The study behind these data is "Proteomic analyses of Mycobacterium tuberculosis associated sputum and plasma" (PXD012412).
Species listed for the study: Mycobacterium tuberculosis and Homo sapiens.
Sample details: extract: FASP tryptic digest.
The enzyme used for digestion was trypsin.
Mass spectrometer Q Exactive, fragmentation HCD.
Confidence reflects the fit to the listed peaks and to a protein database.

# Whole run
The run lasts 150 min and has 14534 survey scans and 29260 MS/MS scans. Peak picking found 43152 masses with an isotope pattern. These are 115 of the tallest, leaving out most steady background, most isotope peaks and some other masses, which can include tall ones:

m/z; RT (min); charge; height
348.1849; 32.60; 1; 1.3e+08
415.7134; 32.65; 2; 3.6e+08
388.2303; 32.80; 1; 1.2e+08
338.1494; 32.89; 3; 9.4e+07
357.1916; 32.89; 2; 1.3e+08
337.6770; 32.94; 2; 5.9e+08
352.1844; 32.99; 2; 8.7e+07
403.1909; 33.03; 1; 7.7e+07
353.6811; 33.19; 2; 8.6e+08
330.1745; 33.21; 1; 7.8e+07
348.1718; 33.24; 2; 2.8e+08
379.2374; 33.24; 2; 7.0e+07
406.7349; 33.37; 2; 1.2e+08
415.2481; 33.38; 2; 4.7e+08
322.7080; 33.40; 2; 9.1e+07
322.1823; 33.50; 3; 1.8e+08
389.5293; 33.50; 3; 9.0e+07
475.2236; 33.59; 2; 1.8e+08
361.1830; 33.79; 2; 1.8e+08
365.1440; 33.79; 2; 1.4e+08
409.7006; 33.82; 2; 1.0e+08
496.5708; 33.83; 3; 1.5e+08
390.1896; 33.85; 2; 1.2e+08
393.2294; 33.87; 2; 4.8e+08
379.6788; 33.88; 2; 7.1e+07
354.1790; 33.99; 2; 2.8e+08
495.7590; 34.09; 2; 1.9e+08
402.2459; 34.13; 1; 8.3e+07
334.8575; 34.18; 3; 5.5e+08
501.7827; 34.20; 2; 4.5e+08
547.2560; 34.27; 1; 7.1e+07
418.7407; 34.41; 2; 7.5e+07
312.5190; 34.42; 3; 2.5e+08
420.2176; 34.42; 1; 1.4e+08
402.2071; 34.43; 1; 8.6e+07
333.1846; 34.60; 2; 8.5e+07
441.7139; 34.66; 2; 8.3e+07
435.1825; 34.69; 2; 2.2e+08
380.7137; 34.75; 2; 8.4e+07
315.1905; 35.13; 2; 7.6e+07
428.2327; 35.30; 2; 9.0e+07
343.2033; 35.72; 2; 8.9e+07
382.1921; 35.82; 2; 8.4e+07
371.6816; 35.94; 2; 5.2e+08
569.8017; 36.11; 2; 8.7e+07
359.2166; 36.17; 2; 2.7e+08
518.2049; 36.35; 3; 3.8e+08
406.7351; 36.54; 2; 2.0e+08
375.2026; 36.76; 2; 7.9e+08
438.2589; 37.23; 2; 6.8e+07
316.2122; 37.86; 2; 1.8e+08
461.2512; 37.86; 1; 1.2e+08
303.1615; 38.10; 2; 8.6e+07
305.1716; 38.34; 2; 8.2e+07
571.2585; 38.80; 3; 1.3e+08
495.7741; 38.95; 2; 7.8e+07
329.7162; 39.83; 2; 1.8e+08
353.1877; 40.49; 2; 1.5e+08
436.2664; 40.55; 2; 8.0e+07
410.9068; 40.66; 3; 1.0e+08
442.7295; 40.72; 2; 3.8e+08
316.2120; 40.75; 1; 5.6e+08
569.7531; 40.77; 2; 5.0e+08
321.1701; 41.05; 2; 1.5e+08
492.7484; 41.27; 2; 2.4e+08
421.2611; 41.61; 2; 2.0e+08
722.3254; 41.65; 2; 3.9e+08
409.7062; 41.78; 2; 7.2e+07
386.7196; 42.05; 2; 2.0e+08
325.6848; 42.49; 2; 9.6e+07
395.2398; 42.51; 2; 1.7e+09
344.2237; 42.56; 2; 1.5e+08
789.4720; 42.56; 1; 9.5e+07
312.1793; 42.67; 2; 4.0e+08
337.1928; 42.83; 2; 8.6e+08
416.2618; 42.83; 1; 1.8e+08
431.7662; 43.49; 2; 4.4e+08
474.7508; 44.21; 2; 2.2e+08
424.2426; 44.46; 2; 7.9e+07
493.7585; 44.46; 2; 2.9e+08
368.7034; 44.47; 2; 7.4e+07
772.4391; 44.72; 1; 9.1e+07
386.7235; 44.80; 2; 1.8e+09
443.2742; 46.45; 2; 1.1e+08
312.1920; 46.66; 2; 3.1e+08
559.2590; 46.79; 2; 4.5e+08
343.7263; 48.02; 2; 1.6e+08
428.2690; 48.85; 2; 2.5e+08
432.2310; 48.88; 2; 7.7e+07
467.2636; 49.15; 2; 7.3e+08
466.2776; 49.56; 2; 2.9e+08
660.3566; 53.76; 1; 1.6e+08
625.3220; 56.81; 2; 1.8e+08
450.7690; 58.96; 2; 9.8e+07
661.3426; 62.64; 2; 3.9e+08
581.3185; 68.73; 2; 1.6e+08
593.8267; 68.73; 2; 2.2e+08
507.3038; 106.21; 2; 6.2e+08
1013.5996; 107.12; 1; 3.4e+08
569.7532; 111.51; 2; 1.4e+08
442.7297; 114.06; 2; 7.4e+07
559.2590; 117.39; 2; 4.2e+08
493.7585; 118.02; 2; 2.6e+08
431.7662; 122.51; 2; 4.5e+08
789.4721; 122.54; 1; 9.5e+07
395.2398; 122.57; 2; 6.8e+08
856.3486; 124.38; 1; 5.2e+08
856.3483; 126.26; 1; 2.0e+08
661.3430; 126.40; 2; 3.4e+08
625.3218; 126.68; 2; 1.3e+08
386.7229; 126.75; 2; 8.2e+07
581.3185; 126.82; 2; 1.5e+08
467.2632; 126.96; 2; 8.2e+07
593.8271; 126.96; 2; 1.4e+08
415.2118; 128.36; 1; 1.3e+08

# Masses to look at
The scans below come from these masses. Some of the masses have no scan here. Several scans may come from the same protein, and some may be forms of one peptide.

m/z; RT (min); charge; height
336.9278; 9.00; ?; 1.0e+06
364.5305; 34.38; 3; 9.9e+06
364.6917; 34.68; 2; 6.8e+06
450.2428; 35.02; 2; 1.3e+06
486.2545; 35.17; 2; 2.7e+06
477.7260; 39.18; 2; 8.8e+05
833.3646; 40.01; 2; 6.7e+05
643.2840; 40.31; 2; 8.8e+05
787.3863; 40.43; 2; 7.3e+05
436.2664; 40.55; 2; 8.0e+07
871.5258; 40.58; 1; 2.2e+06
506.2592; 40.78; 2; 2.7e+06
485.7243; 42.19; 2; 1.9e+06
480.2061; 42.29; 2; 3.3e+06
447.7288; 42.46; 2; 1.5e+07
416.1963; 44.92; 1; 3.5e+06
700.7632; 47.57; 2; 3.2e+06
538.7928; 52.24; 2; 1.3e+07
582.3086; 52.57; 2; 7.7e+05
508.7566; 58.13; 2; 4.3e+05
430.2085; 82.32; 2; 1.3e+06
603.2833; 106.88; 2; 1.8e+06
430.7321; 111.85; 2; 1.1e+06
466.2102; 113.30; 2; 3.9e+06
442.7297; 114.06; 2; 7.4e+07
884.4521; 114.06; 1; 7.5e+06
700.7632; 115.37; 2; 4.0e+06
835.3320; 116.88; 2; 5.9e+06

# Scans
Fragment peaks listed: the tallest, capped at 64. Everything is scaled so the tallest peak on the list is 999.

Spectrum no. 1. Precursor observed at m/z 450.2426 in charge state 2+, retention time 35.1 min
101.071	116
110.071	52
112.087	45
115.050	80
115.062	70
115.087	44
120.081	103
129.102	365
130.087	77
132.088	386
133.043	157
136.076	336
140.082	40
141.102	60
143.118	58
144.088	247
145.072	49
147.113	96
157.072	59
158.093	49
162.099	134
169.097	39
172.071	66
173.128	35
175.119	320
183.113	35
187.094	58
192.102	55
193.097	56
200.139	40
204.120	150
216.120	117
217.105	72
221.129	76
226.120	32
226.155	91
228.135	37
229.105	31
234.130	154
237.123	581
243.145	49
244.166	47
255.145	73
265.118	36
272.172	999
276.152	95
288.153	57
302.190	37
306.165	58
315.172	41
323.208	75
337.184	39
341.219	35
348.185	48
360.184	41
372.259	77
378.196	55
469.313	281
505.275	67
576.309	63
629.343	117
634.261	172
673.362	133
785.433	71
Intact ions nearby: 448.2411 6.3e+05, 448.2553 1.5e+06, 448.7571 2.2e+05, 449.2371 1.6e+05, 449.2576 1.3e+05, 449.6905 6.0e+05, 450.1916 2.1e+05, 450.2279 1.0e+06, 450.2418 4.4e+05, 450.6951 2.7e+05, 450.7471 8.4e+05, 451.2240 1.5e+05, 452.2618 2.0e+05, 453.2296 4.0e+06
Peaks accounted for: 115.050: b1; 129.102: y1-H2O; 130.087: y1-NH3; 133.043: imm(C(cam)); 147.113: y1; 172.071: b2; 243.145: a3; 315.172: y5++; 372.259: y3; 469.313: y4; 629.343: y5; 785.433: y7
Peptide call: [Carbamyl]-AGVC[Carbamidomethyl]PPKK 0.35
Source protein: Antileukoproteinase (SLPI, P03973), if the peptide is right

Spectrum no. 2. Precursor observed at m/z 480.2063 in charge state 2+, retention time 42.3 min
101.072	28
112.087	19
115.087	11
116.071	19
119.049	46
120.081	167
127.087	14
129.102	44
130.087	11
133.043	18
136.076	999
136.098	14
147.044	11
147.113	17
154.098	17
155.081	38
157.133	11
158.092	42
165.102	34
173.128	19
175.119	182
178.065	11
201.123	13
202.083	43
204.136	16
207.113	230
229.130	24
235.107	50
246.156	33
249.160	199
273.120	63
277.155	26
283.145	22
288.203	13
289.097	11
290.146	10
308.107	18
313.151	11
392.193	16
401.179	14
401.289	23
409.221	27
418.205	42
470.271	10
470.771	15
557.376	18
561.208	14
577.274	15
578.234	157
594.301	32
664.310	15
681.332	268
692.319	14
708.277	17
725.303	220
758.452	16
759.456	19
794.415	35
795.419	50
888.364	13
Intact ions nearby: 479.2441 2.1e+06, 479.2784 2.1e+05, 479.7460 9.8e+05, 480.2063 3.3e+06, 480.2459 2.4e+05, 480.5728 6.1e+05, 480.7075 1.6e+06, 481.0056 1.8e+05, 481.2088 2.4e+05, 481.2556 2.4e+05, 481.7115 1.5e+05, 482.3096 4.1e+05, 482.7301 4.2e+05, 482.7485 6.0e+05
Peaks accounted for: 101.072: imm(Q); 112.087: imm(R-NH3); 120.081: imm(F); 133.043: imm(C(cam)); 136.076: imm(Y); 158.092: y1-NH3; 175.119: y1; 207.113: a2; 235.107: b2; 273.120: y2-NH3; 289.097: internal C[Carbamidomethyl]Q; 290.146: y2; 308.107: internal FC[Carbamidomethyl]; 401.179: y3-NH3; 418.205: y3; 561.208: y4-NH3; 578.234: y4; 708.277: y5-NH3; 725.303: y5; 888.364: y6
Peptide call: AYFC[Carbamidomethyl]QDR 0.99
Source protein: Matrix metalloproteinase-9 (MMP9, P14780)
Probable co-eluting peptide: YLSNAYAR/2 at m/z 479.24, with 246.156: y2; 277.155: b2; 409.221: y3; 594.301: y5; 681.332: y6; 794.415: y7

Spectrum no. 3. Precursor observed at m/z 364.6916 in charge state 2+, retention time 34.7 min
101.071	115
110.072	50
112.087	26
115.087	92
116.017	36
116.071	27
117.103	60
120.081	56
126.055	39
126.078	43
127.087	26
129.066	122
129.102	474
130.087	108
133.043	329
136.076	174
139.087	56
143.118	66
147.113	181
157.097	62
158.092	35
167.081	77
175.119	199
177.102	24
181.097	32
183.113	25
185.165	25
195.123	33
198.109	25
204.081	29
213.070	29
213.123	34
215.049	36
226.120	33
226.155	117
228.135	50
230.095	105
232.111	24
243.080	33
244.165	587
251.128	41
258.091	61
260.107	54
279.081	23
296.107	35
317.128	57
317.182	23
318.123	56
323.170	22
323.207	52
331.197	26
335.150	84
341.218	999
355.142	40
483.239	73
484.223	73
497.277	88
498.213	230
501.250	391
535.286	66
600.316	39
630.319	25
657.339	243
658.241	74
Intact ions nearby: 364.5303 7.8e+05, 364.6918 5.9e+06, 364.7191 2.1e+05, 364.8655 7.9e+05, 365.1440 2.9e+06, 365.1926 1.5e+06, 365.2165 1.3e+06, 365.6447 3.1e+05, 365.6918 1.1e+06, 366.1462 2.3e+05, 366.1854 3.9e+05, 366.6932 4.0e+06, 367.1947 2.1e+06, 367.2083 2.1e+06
Peaks accounted for: 101.071: a2; 129.066: b2; 129.102: y1-H2O; 130.087: y1-NH3; 133.043: imm(C(cam)); 147.113: y1; 157.097: internal GV; 226.155: y2-H2O; 228.135: b3; 230.095: internal C[Carbamidomethyl]P-CO; 232.111: internal VC[Carbamidomethyl]-CO; 244.165: y2; 251.128: y4++; 258.091: internal C[Carbamidomethyl]P; 260.107: internal VC[Carbamidomethyl]; 317.128: internal GVC[Carbamidomethyl]; 323.207: y3-H2O; 341.218: y3; 355.142: internal C[Carbamidomethyl]PP; 483.239: y4-H2O; 484.223: y4-NH3; 501.250: y4; 600.316: y5; 657.339: y6
Peptide call: AGVC[Carbamidomethyl]PPK 0.99
Source protein: Antileukoproteinase (SLPI, P03973)

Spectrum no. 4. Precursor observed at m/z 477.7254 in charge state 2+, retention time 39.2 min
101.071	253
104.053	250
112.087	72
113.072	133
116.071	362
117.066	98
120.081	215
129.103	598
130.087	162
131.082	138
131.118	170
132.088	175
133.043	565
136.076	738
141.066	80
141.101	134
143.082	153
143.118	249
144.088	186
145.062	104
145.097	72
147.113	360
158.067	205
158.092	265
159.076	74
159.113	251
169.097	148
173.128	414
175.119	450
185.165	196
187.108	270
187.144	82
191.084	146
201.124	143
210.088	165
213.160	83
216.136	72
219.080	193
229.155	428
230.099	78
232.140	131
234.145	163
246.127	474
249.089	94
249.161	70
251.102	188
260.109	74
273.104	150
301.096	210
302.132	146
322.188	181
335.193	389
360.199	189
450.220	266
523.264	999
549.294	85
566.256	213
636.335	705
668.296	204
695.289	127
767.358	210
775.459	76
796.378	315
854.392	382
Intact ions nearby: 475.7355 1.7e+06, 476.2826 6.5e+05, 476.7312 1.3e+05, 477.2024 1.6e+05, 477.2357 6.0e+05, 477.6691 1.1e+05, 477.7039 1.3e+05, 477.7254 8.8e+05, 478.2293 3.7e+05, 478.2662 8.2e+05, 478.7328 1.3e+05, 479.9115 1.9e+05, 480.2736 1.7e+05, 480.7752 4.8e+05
Peaks accounted for: 101.071: imm(Q); 112.087: imm(R-NH3); 131.082: a2; 133.043: imm(C(cam)); 136.076: imm(Y); 141.066: b2-H2O; 158.092: y1-NH3; 159.076: b2; 175.119: y1; 232.140: y2; 301.096: b3-H2O; 360.199: y3; 523.264: y4; 796.378: y6
Peptide call: GTC[Carbamidomethyl]IYQGR 0.99
Source protein: Neutrophil defensin 1 (DEFA1, P59665) (or a close relative)

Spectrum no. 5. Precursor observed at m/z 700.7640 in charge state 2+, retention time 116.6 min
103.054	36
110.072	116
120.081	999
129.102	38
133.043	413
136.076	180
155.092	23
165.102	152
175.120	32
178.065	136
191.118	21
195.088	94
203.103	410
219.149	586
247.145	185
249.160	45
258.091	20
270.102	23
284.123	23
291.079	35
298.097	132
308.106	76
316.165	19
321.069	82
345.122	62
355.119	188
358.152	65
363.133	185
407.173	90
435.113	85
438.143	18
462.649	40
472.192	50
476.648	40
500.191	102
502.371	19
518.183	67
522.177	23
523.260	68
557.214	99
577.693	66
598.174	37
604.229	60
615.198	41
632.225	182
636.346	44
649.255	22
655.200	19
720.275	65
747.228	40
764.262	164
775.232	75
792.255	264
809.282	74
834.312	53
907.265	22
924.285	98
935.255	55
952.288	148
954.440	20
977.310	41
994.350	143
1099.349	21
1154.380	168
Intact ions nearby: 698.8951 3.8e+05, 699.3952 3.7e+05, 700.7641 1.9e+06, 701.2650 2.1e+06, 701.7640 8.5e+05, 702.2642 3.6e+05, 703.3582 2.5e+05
Peaks accounted for: 110.072: imm(H); 120.081: imm(F); 133.043: imm(C(cam)); 136.076: imm(Y); 195.088: internal GH; 203.103: y2; 219.149: a2; 247.145: b2; 258.091: internal C[Carbamidomethyl]P; 270.102: y5-H2O++; 298.097: internal HC[Carbamidomethyl]; 308.106: internal FC[Carbamidomethyl]; 321.069: internal C[Carbamidomethyl]C[Carbamidomethyl]; 345.122: y3-H2O; 355.119: internal GHC[Carbamidomethyl]; 358.152: internal YGH; 363.133: y3; 407.173: b3; 435.113: internal C[Carbamidomethyl]C[Carbamidomethyl]N; 438.143: internal C[Carbamidomethyl]NY; 472.192: internal NYGH; 500.191: y4; 518.183: internal YGHC[Carbamidomethyl]; 557.214: y5; 577.693: y9++; 598.174: internal C[Carbamidomethyl]C[Carbamidomethyl]NY; 720.275: y6; 834.312: y7; 994.350: y8; 1154.380: y9
Peptide call: VFC[Carbamidomethyl]C[Carbamidomethyl]NYGHC[Carbamidomethyl]PS 0.99
Source protein: Mucin-5B (MUC5B, Q9HC84)

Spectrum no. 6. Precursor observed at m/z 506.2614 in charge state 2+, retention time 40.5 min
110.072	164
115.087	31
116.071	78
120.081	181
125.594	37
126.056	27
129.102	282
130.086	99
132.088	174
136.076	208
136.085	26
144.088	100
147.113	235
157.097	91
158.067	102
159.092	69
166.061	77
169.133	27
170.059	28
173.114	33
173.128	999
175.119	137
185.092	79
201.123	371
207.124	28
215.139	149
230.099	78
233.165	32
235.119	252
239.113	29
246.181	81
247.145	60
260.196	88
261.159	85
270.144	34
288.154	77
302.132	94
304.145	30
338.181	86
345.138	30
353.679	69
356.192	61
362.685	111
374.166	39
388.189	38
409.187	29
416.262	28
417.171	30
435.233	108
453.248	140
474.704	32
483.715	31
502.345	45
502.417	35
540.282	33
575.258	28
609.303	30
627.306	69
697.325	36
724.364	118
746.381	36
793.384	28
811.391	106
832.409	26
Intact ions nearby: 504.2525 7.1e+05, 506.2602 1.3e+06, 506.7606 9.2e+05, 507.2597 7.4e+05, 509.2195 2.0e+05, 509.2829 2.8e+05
Peaks accounted for: 110.072: imm(H); 157.097: internal SP-CO; 173.128: a2; 185.092: internal SP; 201.123: b2; 207.124: internal PH-CO; 235.119: internal PH; 239.113: internal HT; 270.144: b3-H2O; 288.154: b3; 338.181: y3-H2O; 353.679: y7-H2O++; 356.192: y3; 362.685: y7++; 388.189: b8-H2O++; 435.233: y4-H2O; 453.248: y4; 540.282: y5; 609.303: y6-H2O; 627.306: y6; 724.364: y7; 793.384: b8; 811.391: y8
Peptide call: SLSPSSPHTV 0.99
Source protein: Mucin-5B (MUC5B, Q9HC84)

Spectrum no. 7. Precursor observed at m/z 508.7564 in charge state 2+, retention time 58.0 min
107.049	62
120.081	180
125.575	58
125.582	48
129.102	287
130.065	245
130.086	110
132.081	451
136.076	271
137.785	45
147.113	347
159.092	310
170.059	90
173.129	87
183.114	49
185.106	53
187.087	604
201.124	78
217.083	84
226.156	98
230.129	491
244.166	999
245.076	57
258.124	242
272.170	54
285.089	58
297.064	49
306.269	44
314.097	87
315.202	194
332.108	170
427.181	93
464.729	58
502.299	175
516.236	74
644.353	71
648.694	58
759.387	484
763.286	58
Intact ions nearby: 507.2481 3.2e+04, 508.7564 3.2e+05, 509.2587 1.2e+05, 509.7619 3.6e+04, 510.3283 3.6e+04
Peaks accounted for: 129.102: y1-H2O; 130.086: y1-NH3; 147.113: y1; 159.092: imm(W); 173.129: internal SL-CO; 183.114: internal SL-H2O; 201.124: internal SL; 217.083: internal ES; 226.156: y2-H2O; 230.129: a2; 244.166: y2; 245.076: internal DE; 258.124: b2; 314.097: internal DES-H2O; 315.202: y3; 332.108: internal DES; 464.729: y8-NH3++; 644.353: y6; 759.387: y7
Peptide call: AWDESLAPK 0.99
Source protein: Neutrophil defensin 1 (DEFA1, P59665) (or a close relative)

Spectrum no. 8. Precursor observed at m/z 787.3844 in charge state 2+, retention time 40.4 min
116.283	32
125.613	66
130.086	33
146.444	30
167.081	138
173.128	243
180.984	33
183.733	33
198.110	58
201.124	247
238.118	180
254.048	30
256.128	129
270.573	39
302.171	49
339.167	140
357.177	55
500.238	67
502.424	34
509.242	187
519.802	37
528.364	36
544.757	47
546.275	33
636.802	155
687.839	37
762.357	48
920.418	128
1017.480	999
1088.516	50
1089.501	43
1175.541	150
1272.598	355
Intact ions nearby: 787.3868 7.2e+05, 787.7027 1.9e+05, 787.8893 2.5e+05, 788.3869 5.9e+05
Peaks accounted for: 173.128: a2; 201.124: b2; 238.118: internal PSA-H2O; 256.128: internal PSA; 302.171: b3; 357.177: internal TPSA; 500.238: y9-H2O++; 509.242: y9++; 544.757: y10++; 636.802: y12++; 762.357: y6; 920.418: y8; 1017.480: y9; 1088.516: y10; 1175.541: y11; 1272.598: y12
Peptide call: TVTPSAPGTTTC[Carbamidomethyl]QPR 0.99
Source protein: Mucin-5B (MUC5B, Q9HC84)

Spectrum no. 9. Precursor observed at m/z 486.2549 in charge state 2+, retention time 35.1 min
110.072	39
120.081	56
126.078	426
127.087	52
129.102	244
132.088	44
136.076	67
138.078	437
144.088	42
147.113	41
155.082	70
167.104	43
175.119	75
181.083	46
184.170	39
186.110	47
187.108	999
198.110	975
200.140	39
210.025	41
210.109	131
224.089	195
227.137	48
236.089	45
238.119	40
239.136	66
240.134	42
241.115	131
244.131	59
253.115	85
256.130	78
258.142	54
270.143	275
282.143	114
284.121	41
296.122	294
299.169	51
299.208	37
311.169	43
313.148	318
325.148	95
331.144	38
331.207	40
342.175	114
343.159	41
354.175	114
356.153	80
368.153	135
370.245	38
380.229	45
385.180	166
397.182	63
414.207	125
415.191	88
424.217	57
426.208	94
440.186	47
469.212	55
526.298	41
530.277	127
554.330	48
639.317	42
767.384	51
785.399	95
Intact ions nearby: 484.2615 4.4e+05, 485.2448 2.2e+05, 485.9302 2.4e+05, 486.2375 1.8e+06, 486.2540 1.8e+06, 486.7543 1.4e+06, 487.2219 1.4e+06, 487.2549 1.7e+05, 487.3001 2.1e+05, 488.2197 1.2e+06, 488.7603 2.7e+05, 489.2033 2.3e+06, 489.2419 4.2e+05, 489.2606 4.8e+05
Peaks accounted for: 187.108: y2; 200.140: b2; 238.119: internal PGT-H2O; 256.130: internal PGT; 270.143: y3-H2O; 299.208: b3; 331.144: internal VAC[Carbamidomethyl]; 370.245: b4; 424.217: y5-H2O; 530.277: b5; 767.384: b8-H2O; 785.399: b8
Peptide call: KAVAC[Carbamidomethyl]PGTPA 0.98
Source protein: Mucin-5B (MUC5B, Q9HC84)

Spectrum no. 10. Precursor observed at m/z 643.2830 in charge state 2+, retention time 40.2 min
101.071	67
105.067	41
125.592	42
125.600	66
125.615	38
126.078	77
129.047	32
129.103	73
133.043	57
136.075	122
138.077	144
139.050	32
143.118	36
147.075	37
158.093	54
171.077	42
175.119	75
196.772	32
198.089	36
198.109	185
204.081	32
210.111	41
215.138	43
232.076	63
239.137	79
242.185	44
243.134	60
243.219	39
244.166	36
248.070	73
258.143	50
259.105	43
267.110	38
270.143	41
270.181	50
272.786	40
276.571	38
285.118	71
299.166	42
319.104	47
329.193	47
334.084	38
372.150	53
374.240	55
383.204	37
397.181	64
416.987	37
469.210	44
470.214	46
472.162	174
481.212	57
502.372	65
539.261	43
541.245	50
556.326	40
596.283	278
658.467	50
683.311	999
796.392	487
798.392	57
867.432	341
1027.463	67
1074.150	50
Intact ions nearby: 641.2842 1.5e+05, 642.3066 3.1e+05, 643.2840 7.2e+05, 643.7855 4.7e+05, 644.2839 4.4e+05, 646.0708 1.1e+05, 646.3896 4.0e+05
Peaks accounted for: 133.043: imm(C(cam)); 136.075: imm(Y); 158.093: y1-NH3; 175.119: y1; 204.081: internal C[Carbamidomethyl]A-CO; 232.076: internal C[Carbamidomethyl]A; 248.070: internal SC[Carbamidomethyl]; 258.143: internal ISG; 259.105: b4; 472.162: b6-H2O; 539.261: y5; 596.283: y6; 683.311: y7; 796.392: y8; 867.432: y9; 1027.463: y10
Peptide call: GGGSC[Carbamidomethyl]AISGGYGSR 0.99
Source protein: Keratin, type II cytoskeletal 6A (KRT6A, P02538) (or a close relative), a common contaminant

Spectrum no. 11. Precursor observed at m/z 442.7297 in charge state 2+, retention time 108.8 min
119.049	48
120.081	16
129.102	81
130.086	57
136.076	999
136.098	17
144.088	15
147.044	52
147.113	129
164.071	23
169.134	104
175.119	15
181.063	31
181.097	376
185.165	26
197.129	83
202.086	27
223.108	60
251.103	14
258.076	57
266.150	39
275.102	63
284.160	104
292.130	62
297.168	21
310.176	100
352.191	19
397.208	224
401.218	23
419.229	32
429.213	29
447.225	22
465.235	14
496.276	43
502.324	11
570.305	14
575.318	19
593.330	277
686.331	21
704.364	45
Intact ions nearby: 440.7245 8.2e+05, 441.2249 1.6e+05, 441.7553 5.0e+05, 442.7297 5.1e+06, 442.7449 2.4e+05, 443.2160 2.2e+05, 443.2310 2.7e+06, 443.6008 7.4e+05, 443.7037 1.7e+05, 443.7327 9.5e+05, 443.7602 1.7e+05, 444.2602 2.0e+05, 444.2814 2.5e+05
Peaks accounted for: 129.102: y1-H2O; 130.086: y1-NH3; 136.076: imm(Y); 147.113: y1; 169.134: internal PV-CO; 197.129: internal PV; 223.108: internal SY-CO; 251.103: internal SY; 266.150: internal PVS-H2O; 275.102: b2-NH3; 284.160: internal PVS; 292.130: b2; 297.168: y5++; 310.176: y2; 352.191: y6-H2O++; 397.208: y3; 447.225: internal PVSY; 496.276: y4; 575.318: y5-H2O; 593.330: y5; 704.364: y6-NH3
Peptide call: YQPVSYK 0.99
Source protein: Alpha-amylase 1A (AMY1A, P0DUB6) (or a close relative)

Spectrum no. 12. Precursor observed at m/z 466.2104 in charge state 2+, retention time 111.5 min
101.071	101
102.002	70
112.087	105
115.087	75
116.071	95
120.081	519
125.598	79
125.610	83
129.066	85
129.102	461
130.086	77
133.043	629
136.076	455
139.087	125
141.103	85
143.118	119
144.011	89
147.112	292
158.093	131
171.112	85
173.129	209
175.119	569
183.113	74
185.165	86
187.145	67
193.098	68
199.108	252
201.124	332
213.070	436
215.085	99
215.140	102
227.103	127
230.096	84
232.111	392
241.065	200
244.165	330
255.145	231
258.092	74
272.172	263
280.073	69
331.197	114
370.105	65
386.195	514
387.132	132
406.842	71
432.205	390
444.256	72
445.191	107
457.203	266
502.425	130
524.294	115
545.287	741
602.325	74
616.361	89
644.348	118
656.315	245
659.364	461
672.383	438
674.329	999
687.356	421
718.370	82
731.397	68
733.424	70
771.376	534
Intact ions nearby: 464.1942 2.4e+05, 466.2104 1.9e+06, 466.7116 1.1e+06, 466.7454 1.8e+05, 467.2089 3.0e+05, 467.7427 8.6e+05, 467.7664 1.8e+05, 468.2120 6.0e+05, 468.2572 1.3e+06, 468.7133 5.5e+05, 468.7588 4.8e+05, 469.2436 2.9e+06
Peaks accounted for: 112.087: imm(R-NH3); 133.043: a1; 158.093: y1-NH3; 175.119: y1; 199.108: internal PE-CO; 227.103: internal PE; 230.096: a2; 255.145: y2-NH3; 258.092: b2; 272.172: y2; 386.195: y6++; 387.132: b3; 432.205: y3; 457.203: parent-H2O++; 545.287: y4; 656.315: y5-H2O; 674.329: y5; 771.376: y6
Peptide call: C[Carbamidomethyl]PELC[Carbamidomethyl]PR 0.99
Source protein: Mucin-5B (MUC5B, Q9HC84)

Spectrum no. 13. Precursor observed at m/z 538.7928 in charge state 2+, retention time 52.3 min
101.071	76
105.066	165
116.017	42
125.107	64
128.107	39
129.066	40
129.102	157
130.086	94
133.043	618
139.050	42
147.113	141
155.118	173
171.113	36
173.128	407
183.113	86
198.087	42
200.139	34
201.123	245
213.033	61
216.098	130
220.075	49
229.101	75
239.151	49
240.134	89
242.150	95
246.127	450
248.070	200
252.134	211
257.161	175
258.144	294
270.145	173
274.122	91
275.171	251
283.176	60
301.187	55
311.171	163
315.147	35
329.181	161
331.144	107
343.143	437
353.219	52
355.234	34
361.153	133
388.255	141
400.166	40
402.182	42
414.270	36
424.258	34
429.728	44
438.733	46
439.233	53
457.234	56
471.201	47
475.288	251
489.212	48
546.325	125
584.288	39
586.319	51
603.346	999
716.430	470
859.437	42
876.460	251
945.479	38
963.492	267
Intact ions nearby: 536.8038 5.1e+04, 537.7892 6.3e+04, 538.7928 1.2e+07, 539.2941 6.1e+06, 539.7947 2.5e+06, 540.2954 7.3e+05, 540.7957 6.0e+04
Peaks accounted for: 101.071: imm(Q); 129.066: internal GA; 129.102: y1-H2O; 130.086: y1-NH3; 133.043: imm(C(cam)); 147.113: y1; 171.113: internal LG; 173.128: a2; 183.113: b2-H2O; 198.087: internal GAS-H2O; 201.123: b2; 216.098: internal GAS; 220.075: internal SC[Carbamidomethyl]-CO; 242.150: internal LQ; 246.127: internal C[Carbamidomethyl]L-CO; 248.070: internal SC[Carbamidomethyl]; 257.161: y2-H2O; 258.144: y2-NH3; 274.122: internal C[Carbamidomethyl]L; 275.171: y2; 311.171: internal SLQ-H2O; 329.181: internal SLQ; 331.144: internal C[Carbamidomethyl]LG; 343.143: b3-H2O; 361.153: b3; 388.255: y3; 402.182: internal C[Carbamidomethyl]LGA; 429.728: y8-H2O++; 438.733: y8++; 475.288: y4; 546.325: y5; 584.288: b6-H2O; 586.319: y6-NH3; 603.346: y6; 716.430: y7; 859.437: y8-NH3; 876.460: y8; 945.479: y9-H2O; 963.492: y9
Peptide call: LSC[Carbamidomethyl]LGASLQK 0.99
Source protein: Mucin-5B (MUC5B, Q9HC84)

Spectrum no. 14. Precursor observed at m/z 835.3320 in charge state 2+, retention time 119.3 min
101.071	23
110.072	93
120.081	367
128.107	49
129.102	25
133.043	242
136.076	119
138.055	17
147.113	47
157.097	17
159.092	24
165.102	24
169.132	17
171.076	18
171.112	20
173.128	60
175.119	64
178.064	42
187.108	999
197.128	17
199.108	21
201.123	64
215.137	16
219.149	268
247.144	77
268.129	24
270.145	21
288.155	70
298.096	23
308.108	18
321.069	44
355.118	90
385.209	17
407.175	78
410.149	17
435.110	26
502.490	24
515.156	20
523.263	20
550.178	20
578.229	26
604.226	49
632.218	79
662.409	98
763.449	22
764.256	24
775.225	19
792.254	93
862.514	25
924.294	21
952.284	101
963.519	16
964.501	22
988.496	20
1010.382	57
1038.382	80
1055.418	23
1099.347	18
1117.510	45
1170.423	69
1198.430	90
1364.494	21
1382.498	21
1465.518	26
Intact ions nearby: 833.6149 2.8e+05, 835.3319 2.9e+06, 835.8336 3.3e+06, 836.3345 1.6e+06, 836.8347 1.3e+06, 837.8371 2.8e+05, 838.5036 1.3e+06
Peaks accounted for: 110.072: imm(H); 120.081: imm(F); 133.043: imm(C(cam)); 136.076: imm(Y); 171.112: internal TP-CO; 187.108: y2; 199.108: internal TP; 219.149: a2; 247.144: b2; 270.145: y3-H2O; 288.155: y3; 298.096: internal HC[Carbamidomethyl]; 308.108: internal FC[Carbamidomethyl]; 321.069: internal C[Carbamidomethyl]C[Carbamidomethyl]; 355.118: internal GHC[Carbamidomethyl]; 407.175: b3; 435.110: internal C[Carbamidomethyl]C[Carbamidomethyl]N; 1038.382: b8; 1170.423: a9; 1198.430: b9; 1364.494: b11-H2O; 1382.498: b11
Peptide call: VFC[Carbamidomethyl]C[Carbamidomethyl]NYGHC[Carbamidomethyl]PSTPA 0.75
Source protein: Mucin-5B (MUC5B, Q9HC84), if the peptide is right

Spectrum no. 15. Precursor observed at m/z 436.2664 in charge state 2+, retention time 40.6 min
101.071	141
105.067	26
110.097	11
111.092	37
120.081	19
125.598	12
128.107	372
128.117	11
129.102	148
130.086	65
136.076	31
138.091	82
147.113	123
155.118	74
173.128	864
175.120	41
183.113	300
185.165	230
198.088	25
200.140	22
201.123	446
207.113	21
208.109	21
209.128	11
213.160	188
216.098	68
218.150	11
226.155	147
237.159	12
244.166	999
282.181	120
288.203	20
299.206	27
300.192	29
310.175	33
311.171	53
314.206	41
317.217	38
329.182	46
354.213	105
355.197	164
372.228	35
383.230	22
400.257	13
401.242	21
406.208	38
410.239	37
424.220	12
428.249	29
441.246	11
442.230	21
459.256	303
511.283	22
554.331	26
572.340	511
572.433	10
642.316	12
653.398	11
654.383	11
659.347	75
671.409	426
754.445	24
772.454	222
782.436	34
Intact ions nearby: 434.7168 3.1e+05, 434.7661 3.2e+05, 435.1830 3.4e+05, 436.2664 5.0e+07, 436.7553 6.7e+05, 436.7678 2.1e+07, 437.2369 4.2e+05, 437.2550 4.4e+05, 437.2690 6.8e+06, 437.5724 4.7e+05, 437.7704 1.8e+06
Peaks accounted for: 129.102: y1-H2O; 130.086: y1-NH3; 147.113: y1; 173.128: a2; 183.113: b2-H2O; 200.140: y2-H2O; 201.123: b2; 218.150: y2; 282.181: b3-H2O; 300.192: b3; 355.197: internal APVS; 554.331: y6-H2O; 572.340: y6; 653.398: y7-H2O; 654.383: b7; 671.409: y7
Peptide call: TVVAPVSAK 0.85 / VTVAPVSAK 0.10
The peaks leave doubt about the order of one residue pair.
Source protein: Acyl-CoA dehydrogenase FadE19 (fadE19, A0A2I7W9Q9, Mycobacterium tuberculosis)

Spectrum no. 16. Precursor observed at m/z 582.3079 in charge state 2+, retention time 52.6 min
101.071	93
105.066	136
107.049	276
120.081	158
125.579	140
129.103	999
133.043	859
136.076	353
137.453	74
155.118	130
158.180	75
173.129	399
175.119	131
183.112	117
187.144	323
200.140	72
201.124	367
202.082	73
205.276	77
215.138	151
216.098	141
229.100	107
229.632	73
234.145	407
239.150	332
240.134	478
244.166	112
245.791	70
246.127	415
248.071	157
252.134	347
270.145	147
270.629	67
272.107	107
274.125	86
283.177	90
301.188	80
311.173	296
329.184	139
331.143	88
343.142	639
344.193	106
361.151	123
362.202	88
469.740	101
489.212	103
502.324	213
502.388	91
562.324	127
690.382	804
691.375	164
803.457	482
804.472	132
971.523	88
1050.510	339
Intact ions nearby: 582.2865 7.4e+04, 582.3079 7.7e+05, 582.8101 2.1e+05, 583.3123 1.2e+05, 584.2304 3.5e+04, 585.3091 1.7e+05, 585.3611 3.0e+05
Against scan 13, the neutral mass is about 87.03 Da heavier. Recurring here: scan 13's b2 and b3. Moved by the same mass: scan 13's y1 to 234.145 (y2 here), y2 to 362.202 (y3 here), y4 to 562.324 (y5 here), y6 to 690.382 (y7 here), y7 to 803.457 (y8 here).
Peaks accounted for: 101.071: imm(Q); 133.043: imm(C(cam)); 173.129: a2; 183.112: b2-H2O; 201.124: b2; 216.098: internal GAS; 234.145: y2; 311.173: internal SLQ-H2O; 329.184: internal SLQ; 331.143: internal C[Carbamidomethyl]LG; 343.142: b3-H2O; 344.193: y3-H2O; 361.151: b3; 362.202: y3; 562.324: y5; 690.382: y7; 803.457: y8; 1050.510: y10
Peptide call: LSC[Carbamidomethyl]LGASLQKS 0.99
Source protein: Mucin-5B (MUC5B, Q9HC84)

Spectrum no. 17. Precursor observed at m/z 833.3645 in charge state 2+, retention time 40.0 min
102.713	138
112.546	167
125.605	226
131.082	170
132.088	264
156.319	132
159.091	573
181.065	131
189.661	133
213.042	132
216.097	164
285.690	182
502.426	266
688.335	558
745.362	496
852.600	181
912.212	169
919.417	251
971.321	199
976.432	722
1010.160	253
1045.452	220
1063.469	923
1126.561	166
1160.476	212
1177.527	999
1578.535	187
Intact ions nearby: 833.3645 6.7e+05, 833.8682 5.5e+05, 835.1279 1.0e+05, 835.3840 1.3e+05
Peaks accounted for: 131.082: a2; 159.091: imm(W); 216.097: b3; 688.335: y7; 745.362: y8; 919.417: y10; 976.432: y11; 1045.452: y12-H2O; 1063.469: y12; 1160.476: y13-NH3; 1177.527: y13
Peptide call: SAGSWNSGSSGPGSTGNR 0.90
Source protein: Fibrinogen alpha chain (FGA, P02671)

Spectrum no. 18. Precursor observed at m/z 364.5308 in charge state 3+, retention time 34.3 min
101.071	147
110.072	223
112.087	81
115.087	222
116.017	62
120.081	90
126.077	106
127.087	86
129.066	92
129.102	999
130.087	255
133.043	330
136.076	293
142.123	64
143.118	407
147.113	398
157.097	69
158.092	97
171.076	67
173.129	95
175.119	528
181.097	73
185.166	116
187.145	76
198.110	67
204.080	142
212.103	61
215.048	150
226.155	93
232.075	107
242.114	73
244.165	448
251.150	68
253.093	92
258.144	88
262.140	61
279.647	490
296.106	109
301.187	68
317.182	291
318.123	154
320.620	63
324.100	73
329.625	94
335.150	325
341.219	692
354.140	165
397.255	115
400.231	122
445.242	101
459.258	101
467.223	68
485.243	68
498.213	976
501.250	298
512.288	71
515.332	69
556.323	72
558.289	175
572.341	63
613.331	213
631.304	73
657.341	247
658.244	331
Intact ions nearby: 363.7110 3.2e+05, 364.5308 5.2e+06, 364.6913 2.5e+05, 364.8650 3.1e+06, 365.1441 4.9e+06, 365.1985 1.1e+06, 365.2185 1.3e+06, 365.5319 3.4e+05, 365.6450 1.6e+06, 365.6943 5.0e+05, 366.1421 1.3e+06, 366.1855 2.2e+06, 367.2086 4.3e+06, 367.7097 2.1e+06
Peaks accounted for: 120.081: imm(F); 129.102: y1-H2O; 130.087: y1-NH3; 133.043: imm(C(cam)); 147.113: y1; 226.155: y2-H2O; 244.165: y2; 341.219: y3; 501.250: y4; 657.341: y6
Peptide call: SFKAGVC[Carbamidomethyl]PPK selected as M+1 0.99
Source protein: Antileukoproteinase (SLPI, P03973)

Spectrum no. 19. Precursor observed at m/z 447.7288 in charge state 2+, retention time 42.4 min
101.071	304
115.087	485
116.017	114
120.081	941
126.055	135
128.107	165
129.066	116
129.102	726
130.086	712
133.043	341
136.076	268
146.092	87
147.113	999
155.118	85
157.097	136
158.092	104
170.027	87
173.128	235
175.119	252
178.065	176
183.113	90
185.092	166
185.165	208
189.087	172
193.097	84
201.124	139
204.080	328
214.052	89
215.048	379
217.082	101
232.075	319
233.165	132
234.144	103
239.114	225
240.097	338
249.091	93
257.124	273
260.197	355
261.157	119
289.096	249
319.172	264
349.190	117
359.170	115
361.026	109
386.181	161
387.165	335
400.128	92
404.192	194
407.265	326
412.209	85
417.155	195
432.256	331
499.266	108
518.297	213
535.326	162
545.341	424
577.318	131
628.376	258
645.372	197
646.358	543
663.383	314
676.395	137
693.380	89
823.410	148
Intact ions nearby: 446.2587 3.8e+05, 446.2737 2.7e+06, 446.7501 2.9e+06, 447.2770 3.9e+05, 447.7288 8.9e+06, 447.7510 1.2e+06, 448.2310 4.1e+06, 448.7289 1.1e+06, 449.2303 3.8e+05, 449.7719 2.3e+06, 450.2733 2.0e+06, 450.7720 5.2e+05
Peaks accounted for: 101.071: imm(Q); 120.081: imm(F); 129.102: y1-H2O; 130.086: y1-NH3; 133.043: imm(C(cam)); 147.113: y1; 204.080: a2; 232.075: b2; 260.197: y2; 404.192: internal QQF; 407.265: y3; 412.209: y6++; 417.155: internal C[Carbamidomethyl]QQ; 518.297: y4-NH3; 535.326: y4; 646.358: y5-NH3; 663.383: y5; 823.410: y6
Peptide call: AC[Carbamidomethyl]QQFLK 0.99
Source protein: C-X-C motif chemokine 17 (CXCL17, Q6UXB2)

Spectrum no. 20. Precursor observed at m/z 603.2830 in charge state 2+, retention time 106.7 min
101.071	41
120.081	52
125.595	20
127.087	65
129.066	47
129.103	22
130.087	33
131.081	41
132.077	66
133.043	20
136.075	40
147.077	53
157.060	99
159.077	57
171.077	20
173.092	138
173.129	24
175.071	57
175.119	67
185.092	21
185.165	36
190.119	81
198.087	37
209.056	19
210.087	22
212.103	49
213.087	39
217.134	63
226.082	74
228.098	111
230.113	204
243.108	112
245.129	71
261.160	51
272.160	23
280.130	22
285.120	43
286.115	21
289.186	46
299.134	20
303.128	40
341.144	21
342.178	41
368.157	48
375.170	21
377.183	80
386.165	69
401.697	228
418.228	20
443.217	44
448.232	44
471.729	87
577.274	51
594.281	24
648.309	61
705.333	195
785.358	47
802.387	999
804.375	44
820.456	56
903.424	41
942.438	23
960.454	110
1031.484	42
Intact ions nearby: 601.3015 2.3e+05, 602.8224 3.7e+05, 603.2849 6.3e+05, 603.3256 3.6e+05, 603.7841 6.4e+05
Peaks accounted for: 101.071: internal AG-CO; 129.066: internal AG; 131.081: internal SA-CO; 133.043: imm(C(cam)); 147.077: a2; 157.060: b2-H2O; 159.077: internal SA; 175.071: b2; 175.119: y1; 212.103: internal AGT-H2O; 228.098: b3-H2O; 230.113: internal AGT; 285.120: b4-H2O; 303.128: b4; 386.165: b5-H2O; 401.697: y7++; 443.217: y8-H2O++; 448.232: y3; 471.729: y9-H2O++; 577.274: y4; 594.281: parent-H2O++; 648.309: y5; 705.333: y6; 785.358: y7-NH3; 802.387: y7; 903.424: y8; 942.438: y9-H2O; 960.454: y9; 1031.484: y10
Peptide call: SSAGTPGAEC[Carbamidomethyl]LR 0.99
Source protein: Mucin-5B (MUC5B, Q9HC84)

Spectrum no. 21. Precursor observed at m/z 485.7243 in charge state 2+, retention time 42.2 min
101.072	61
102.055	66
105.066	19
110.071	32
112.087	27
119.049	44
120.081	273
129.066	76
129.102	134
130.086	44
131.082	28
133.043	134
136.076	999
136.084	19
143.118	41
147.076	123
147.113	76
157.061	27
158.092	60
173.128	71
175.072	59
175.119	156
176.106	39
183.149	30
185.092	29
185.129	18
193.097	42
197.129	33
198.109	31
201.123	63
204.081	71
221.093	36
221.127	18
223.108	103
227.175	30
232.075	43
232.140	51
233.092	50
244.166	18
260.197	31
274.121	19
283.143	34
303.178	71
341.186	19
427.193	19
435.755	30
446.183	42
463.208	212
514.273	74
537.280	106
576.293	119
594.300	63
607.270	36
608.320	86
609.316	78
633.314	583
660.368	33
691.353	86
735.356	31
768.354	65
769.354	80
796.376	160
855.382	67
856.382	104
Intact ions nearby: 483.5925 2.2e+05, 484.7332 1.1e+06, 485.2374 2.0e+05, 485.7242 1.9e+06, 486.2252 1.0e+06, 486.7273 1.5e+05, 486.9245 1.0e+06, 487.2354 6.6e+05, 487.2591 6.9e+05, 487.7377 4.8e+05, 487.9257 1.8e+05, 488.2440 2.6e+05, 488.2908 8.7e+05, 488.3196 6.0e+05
Peaks accounted for: 101.072: internal AG-CO; 112.087: imm(R-NH3); 129.066: internal AG; 133.043: imm(C(cam)); 136.076: imm(Y); 147.076: a2; 157.061: b2-H2O; 158.092: y1-NH3; 175.072: b2; 175.119: y1; 193.097: internal YG-CO; 204.081: internal C[Carbamidomethyl]A-CO; 221.093: internal YG; 232.075: internal C[Carbamidomethyl]A; 232.140: y2; 274.121: internal LC[Carbamidomethyl]; 303.178: y3; 446.183: y4-NH3; 463.208: y4; 576.293: y5; 633.314: y6; 796.376: y7
Peptide call: SSYGLC[Carbamidomethyl]AGR 0.99
Source protein: Scavenger receptor cysteine-rich domain-containing protein DMBT1 (DMBT1, Q9UGM3)

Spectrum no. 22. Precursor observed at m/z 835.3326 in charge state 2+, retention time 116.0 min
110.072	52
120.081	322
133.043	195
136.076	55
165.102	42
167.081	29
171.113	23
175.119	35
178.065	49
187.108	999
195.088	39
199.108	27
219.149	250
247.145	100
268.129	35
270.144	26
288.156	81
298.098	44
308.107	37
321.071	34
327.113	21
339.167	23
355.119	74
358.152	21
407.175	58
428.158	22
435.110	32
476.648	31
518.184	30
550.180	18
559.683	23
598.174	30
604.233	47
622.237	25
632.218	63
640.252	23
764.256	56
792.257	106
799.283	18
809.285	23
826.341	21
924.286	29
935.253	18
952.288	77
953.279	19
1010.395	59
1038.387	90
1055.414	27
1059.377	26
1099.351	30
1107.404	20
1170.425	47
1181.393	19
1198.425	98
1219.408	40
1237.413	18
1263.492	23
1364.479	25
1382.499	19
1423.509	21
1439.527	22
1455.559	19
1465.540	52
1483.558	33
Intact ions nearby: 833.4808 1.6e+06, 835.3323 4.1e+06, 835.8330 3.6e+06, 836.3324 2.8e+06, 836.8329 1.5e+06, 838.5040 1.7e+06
Compared with scan 5, the neutral mass is about 269.14 Da heavier. Shared peaks include scan 5's b2 and b3. Shifted by that mass: scan 5's y8 to 1263.492 (y11 here), y9 to 1423.509 (y12 here).
Peaks accounted for: 110.072: imm(H); 120.081: imm(F); 133.043: imm(C(cam)); 136.076: imm(Y); 171.113: internal TP-CO; 187.108: y2; 195.088: internal GH; 199.108: internal TP; 219.149: a2; 247.145: b2; 270.144: y3-H2O; 288.156: y3; 298.098: internal HC[Carbamidomethyl]; 308.107: internal FC[Carbamidomethyl]; 321.071: internal C[Carbamidomethyl]C[Carbamidomethyl]; 355.119: internal GHC[Carbamidomethyl]; 358.152: internal YGH; 407.175: b3; 435.110: internal C[Carbamidomethyl]C[Carbamidomethyl]N; 518.184: internal YGHC[Carbamidomethyl]; 598.174: internal C[Carbamidomethyl]C[Carbamidomethyl]NY; 1010.395: a8; 1038.387: b8; 1170.425: a9; 1181.393: b9-NH3; 1198.425: b9; 1263.492: y11; 1382.499: b11; 1423.509: y12; 1455.559: a12; 1465.540: b12-H2O; 1483.558: b12
Peptide call: VFC[Carbamidomethyl]C[Carbamidomethyl]NYGHC[Carbamidomethyl]PSTPA 0.99
Source protein: Mucin-5B (MUC5B, Q9HC84)

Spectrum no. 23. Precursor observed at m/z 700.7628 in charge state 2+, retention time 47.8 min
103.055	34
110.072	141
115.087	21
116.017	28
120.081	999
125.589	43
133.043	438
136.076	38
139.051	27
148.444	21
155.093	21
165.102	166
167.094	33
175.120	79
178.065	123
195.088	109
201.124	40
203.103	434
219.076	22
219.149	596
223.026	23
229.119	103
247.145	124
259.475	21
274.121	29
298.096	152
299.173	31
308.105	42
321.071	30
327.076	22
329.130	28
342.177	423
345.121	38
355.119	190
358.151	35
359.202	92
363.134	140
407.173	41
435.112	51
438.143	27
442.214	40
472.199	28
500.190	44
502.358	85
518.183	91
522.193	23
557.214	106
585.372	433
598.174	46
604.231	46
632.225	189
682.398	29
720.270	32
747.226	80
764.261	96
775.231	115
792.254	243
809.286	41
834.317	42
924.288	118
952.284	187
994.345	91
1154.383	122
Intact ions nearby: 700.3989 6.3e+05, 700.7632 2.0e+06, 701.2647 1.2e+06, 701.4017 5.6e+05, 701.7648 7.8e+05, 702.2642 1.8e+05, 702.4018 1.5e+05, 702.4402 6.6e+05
The same precursor as scan 5, but 69 min earlier. The peaks in common include scan 5's y2, y3, y4, y5, y6, y7, y8 and y9.
Peaks accounted for: 110.072: imm(H); 120.081: imm(F); 133.043: imm(C(cam)); 136.076: imm(Y); 167.094: internal GH-CO; 195.088: internal GH; 203.103: y2; 219.149: a2; 247.145: b2; 298.096: internal HC[Carbamidomethyl]; 308.105: internal FC[Carbamidomethyl]; 321.071: internal C[Carbamidomethyl]C[Carbamidomethyl]; 345.121: y3-H2O; 355.119: internal GHC[Carbamidomethyl]; 358.151: internal YGH; 363.134: y3; 407.173: b3; 435.112: internal C[Carbamidomethyl]C[Carbamidomethyl]N; 438.143: internal C[Carbamidomethyl]NY; 500.190: y4; 518.183: internal YGHC[Carbamidomethyl]; 557.214: y5; 598.174: internal C[Carbamidomethyl]C[Carbamidomethyl]NY; 720.270: y6; 834.317: y7; 994.345: y8; 1154.383: y9
Peptide call: VFC[Carbamidomethyl]C[Carbamidomethyl]NYGHC[Carbamidomethyl]PS 0.99
Source protein: Mucin-5B (MUC5B, Q9HC84)

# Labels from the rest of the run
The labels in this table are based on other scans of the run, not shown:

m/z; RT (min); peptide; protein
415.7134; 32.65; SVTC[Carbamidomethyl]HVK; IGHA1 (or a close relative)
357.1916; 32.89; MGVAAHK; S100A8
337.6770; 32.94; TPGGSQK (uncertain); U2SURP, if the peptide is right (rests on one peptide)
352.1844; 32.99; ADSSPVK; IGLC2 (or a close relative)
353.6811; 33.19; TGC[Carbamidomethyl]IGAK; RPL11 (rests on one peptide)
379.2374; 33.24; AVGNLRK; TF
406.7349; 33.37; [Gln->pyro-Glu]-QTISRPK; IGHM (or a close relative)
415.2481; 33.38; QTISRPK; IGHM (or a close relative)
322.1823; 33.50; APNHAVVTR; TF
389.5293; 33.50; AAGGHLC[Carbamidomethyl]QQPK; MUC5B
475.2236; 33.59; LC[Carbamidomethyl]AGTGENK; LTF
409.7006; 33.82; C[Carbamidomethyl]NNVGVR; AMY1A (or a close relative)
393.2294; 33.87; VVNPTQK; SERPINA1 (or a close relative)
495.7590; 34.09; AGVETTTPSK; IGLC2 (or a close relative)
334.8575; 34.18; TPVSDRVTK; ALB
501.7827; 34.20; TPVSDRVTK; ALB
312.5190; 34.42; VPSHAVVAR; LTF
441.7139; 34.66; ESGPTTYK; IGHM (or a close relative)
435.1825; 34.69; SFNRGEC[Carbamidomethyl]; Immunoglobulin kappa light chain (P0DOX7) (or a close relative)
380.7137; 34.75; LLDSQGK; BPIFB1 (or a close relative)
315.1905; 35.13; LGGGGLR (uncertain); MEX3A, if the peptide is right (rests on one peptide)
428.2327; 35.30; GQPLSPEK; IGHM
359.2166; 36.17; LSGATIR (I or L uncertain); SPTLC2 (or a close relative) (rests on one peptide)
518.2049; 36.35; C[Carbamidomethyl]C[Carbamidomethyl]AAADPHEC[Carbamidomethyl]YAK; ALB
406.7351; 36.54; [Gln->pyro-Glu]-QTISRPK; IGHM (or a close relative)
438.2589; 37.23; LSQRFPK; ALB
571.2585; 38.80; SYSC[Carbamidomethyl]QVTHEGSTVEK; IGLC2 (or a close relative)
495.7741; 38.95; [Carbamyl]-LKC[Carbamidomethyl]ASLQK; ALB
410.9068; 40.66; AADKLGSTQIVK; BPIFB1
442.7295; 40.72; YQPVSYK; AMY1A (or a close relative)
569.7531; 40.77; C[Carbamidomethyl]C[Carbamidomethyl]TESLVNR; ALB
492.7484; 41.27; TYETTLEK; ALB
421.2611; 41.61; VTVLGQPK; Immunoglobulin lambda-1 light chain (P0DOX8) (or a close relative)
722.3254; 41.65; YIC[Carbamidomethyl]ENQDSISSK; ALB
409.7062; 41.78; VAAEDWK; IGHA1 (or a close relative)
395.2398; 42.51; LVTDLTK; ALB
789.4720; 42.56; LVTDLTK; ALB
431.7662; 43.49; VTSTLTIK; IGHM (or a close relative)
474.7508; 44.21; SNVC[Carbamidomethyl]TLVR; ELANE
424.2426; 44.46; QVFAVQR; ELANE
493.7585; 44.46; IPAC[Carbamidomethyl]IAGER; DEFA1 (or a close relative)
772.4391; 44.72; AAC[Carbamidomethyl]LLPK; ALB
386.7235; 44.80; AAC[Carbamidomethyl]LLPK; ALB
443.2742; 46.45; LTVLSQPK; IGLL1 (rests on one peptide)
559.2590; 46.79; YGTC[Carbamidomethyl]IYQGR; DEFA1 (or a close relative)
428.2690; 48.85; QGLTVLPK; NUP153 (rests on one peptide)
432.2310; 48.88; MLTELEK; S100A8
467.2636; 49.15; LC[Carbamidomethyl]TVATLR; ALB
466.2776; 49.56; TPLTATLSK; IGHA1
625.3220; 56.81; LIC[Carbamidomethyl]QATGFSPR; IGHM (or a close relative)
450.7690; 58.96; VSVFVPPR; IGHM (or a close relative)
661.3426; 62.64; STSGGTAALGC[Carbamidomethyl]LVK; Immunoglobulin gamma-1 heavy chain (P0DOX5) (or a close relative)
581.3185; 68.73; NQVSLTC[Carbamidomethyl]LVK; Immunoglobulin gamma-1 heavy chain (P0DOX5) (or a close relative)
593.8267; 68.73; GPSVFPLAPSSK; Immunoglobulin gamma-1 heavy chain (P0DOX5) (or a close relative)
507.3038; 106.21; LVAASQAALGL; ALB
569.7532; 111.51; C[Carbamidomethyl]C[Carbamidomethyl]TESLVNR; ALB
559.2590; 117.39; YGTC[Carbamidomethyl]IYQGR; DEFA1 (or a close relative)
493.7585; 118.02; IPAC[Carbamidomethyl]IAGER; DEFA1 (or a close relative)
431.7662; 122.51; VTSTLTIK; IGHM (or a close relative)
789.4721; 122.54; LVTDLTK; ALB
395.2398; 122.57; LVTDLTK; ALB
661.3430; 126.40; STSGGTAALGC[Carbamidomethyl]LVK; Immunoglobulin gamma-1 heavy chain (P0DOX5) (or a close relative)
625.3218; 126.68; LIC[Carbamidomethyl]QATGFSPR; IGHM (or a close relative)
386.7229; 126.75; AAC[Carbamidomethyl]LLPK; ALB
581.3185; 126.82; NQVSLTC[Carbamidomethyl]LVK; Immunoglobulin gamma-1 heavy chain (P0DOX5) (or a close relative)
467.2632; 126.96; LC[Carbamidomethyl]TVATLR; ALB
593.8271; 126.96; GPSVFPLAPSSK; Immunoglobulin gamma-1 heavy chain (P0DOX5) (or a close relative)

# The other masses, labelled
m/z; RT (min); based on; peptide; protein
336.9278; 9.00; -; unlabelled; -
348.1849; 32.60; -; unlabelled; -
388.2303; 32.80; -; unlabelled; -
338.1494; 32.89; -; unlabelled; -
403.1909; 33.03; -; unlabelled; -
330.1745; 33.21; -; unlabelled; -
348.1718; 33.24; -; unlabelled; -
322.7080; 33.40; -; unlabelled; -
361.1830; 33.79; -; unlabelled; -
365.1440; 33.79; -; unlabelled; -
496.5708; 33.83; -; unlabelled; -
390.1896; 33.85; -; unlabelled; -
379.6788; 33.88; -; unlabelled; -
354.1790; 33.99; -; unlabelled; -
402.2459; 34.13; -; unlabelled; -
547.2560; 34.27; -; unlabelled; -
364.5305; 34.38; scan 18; SFKAGVC[Carbamidomethyl]PPK selected as M+1; SLPI
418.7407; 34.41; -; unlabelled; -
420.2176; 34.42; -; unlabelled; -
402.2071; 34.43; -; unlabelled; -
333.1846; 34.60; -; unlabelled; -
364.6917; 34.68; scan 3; AGVC[Carbamidomethyl]PPK; SLPI
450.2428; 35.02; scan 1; [Carbamyl]-AGVC[Carbamidomethyl]PPKK (only a guess); SLPI, if the peptide is right
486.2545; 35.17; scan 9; KAVAC[Carbamidomethyl]PGTPA; MUC5B
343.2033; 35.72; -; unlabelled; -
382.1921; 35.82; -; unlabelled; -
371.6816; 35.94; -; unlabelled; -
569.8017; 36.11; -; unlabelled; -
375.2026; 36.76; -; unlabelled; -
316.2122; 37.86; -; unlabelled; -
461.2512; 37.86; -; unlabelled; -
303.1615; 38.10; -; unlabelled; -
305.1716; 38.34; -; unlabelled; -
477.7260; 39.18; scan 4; GTC[Carbamidomethyl]IYQGR; DEFA1 (or a close relative)
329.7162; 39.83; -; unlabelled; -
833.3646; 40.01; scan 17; SAGSWNSGSSGPGSTGNR; FGA
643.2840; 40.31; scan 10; GGGSC[Carbamidomethyl]AISGGYGSR; KRT6A (or a close relative), a contaminant
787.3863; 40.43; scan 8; TVTPSAPGTTTC[Carbamidomethyl]QPR; MUC5B
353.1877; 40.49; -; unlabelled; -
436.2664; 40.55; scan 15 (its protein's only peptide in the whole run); TVVAPVSAK; fadE19 (rests on one peptide)
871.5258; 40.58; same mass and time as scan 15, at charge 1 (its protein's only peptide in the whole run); TVVAPVSAK; fadE19 (rests on one peptide)
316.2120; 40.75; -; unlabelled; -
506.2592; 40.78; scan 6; SLSPSSPHTV; MUC5B
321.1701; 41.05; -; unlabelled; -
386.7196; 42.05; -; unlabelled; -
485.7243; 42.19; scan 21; SSYGLC[Carbamidomethyl]AGR; DMBT1
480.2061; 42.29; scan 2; AYFC[Carbamidomethyl]QDR; MMP9
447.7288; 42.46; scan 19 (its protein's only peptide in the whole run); AC[Carbamidomethyl]QQFLK; CXCL17 (rests on one peptide)
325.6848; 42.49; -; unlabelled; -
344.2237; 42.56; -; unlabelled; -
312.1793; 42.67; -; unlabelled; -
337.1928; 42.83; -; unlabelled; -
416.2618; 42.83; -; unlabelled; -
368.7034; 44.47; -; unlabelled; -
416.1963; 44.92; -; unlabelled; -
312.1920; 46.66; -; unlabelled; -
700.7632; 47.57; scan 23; VFC[Carbamidomethyl]C[Carbamidomethyl]NYGHC[Carbamidomethyl]PS; MUC5B
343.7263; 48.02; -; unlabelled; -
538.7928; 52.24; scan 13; LSC[Carbamidomethyl]LGASLQK; MUC5B
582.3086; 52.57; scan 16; LSC[Carbamidomethyl]LGASLQKS; MUC5B
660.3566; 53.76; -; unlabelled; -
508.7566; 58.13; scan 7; AWDESLAPK; DEFA1 (or a close relative)
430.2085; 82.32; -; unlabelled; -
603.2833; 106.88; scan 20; SSAGTPGAEC[Carbamidomethyl]LR; MUC5B
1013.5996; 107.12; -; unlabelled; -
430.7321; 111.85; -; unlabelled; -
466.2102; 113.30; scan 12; C[Carbamidomethyl]PELC[Carbamidomethyl]PR; MUC5B
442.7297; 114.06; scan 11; YQPVSYK; AMY1A (or a close relative)
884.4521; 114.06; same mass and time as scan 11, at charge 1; YQPVSYK; AMY1A (or a close relative)
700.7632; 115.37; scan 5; VFC[Carbamidomethyl]C[Carbamidomethyl]NYGHC[Carbamidomethyl]PS; MUC5B
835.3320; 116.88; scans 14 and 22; VFC[Carbamidomethyl]C[Carbamidomethyl]NYGHC[Carbamidomethyl]PSTPA; MUC5B
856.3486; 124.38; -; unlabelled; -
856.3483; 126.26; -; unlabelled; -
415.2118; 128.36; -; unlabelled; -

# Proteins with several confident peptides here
- Scans 3 and 18: 2 peptides of Antileukoproteinase (SLPI, P03973). These scans cover residues 29-38 of its 132 residues. Scan 1 may belong here too.
- Scans 4 and 7: 2 peptides of Neutrophil defensin 1 (DEFA1, P59665). These scans cover residues 48-56 and 81-88 of its 94 residues. Each could also come from a close relative.
- Scans 5, 6, 8, 9, 12, 13, 16, 20, 22 and 23: 9 peptides of Mucin-5B (MUC5B, Q9HC84). These scans cover residues 321-327, 781-791, 806-817, 1298-1307, 1492-1506, 2406-2419 and 2758-2767 of its 5762 residues. Scan 14 may belong here too.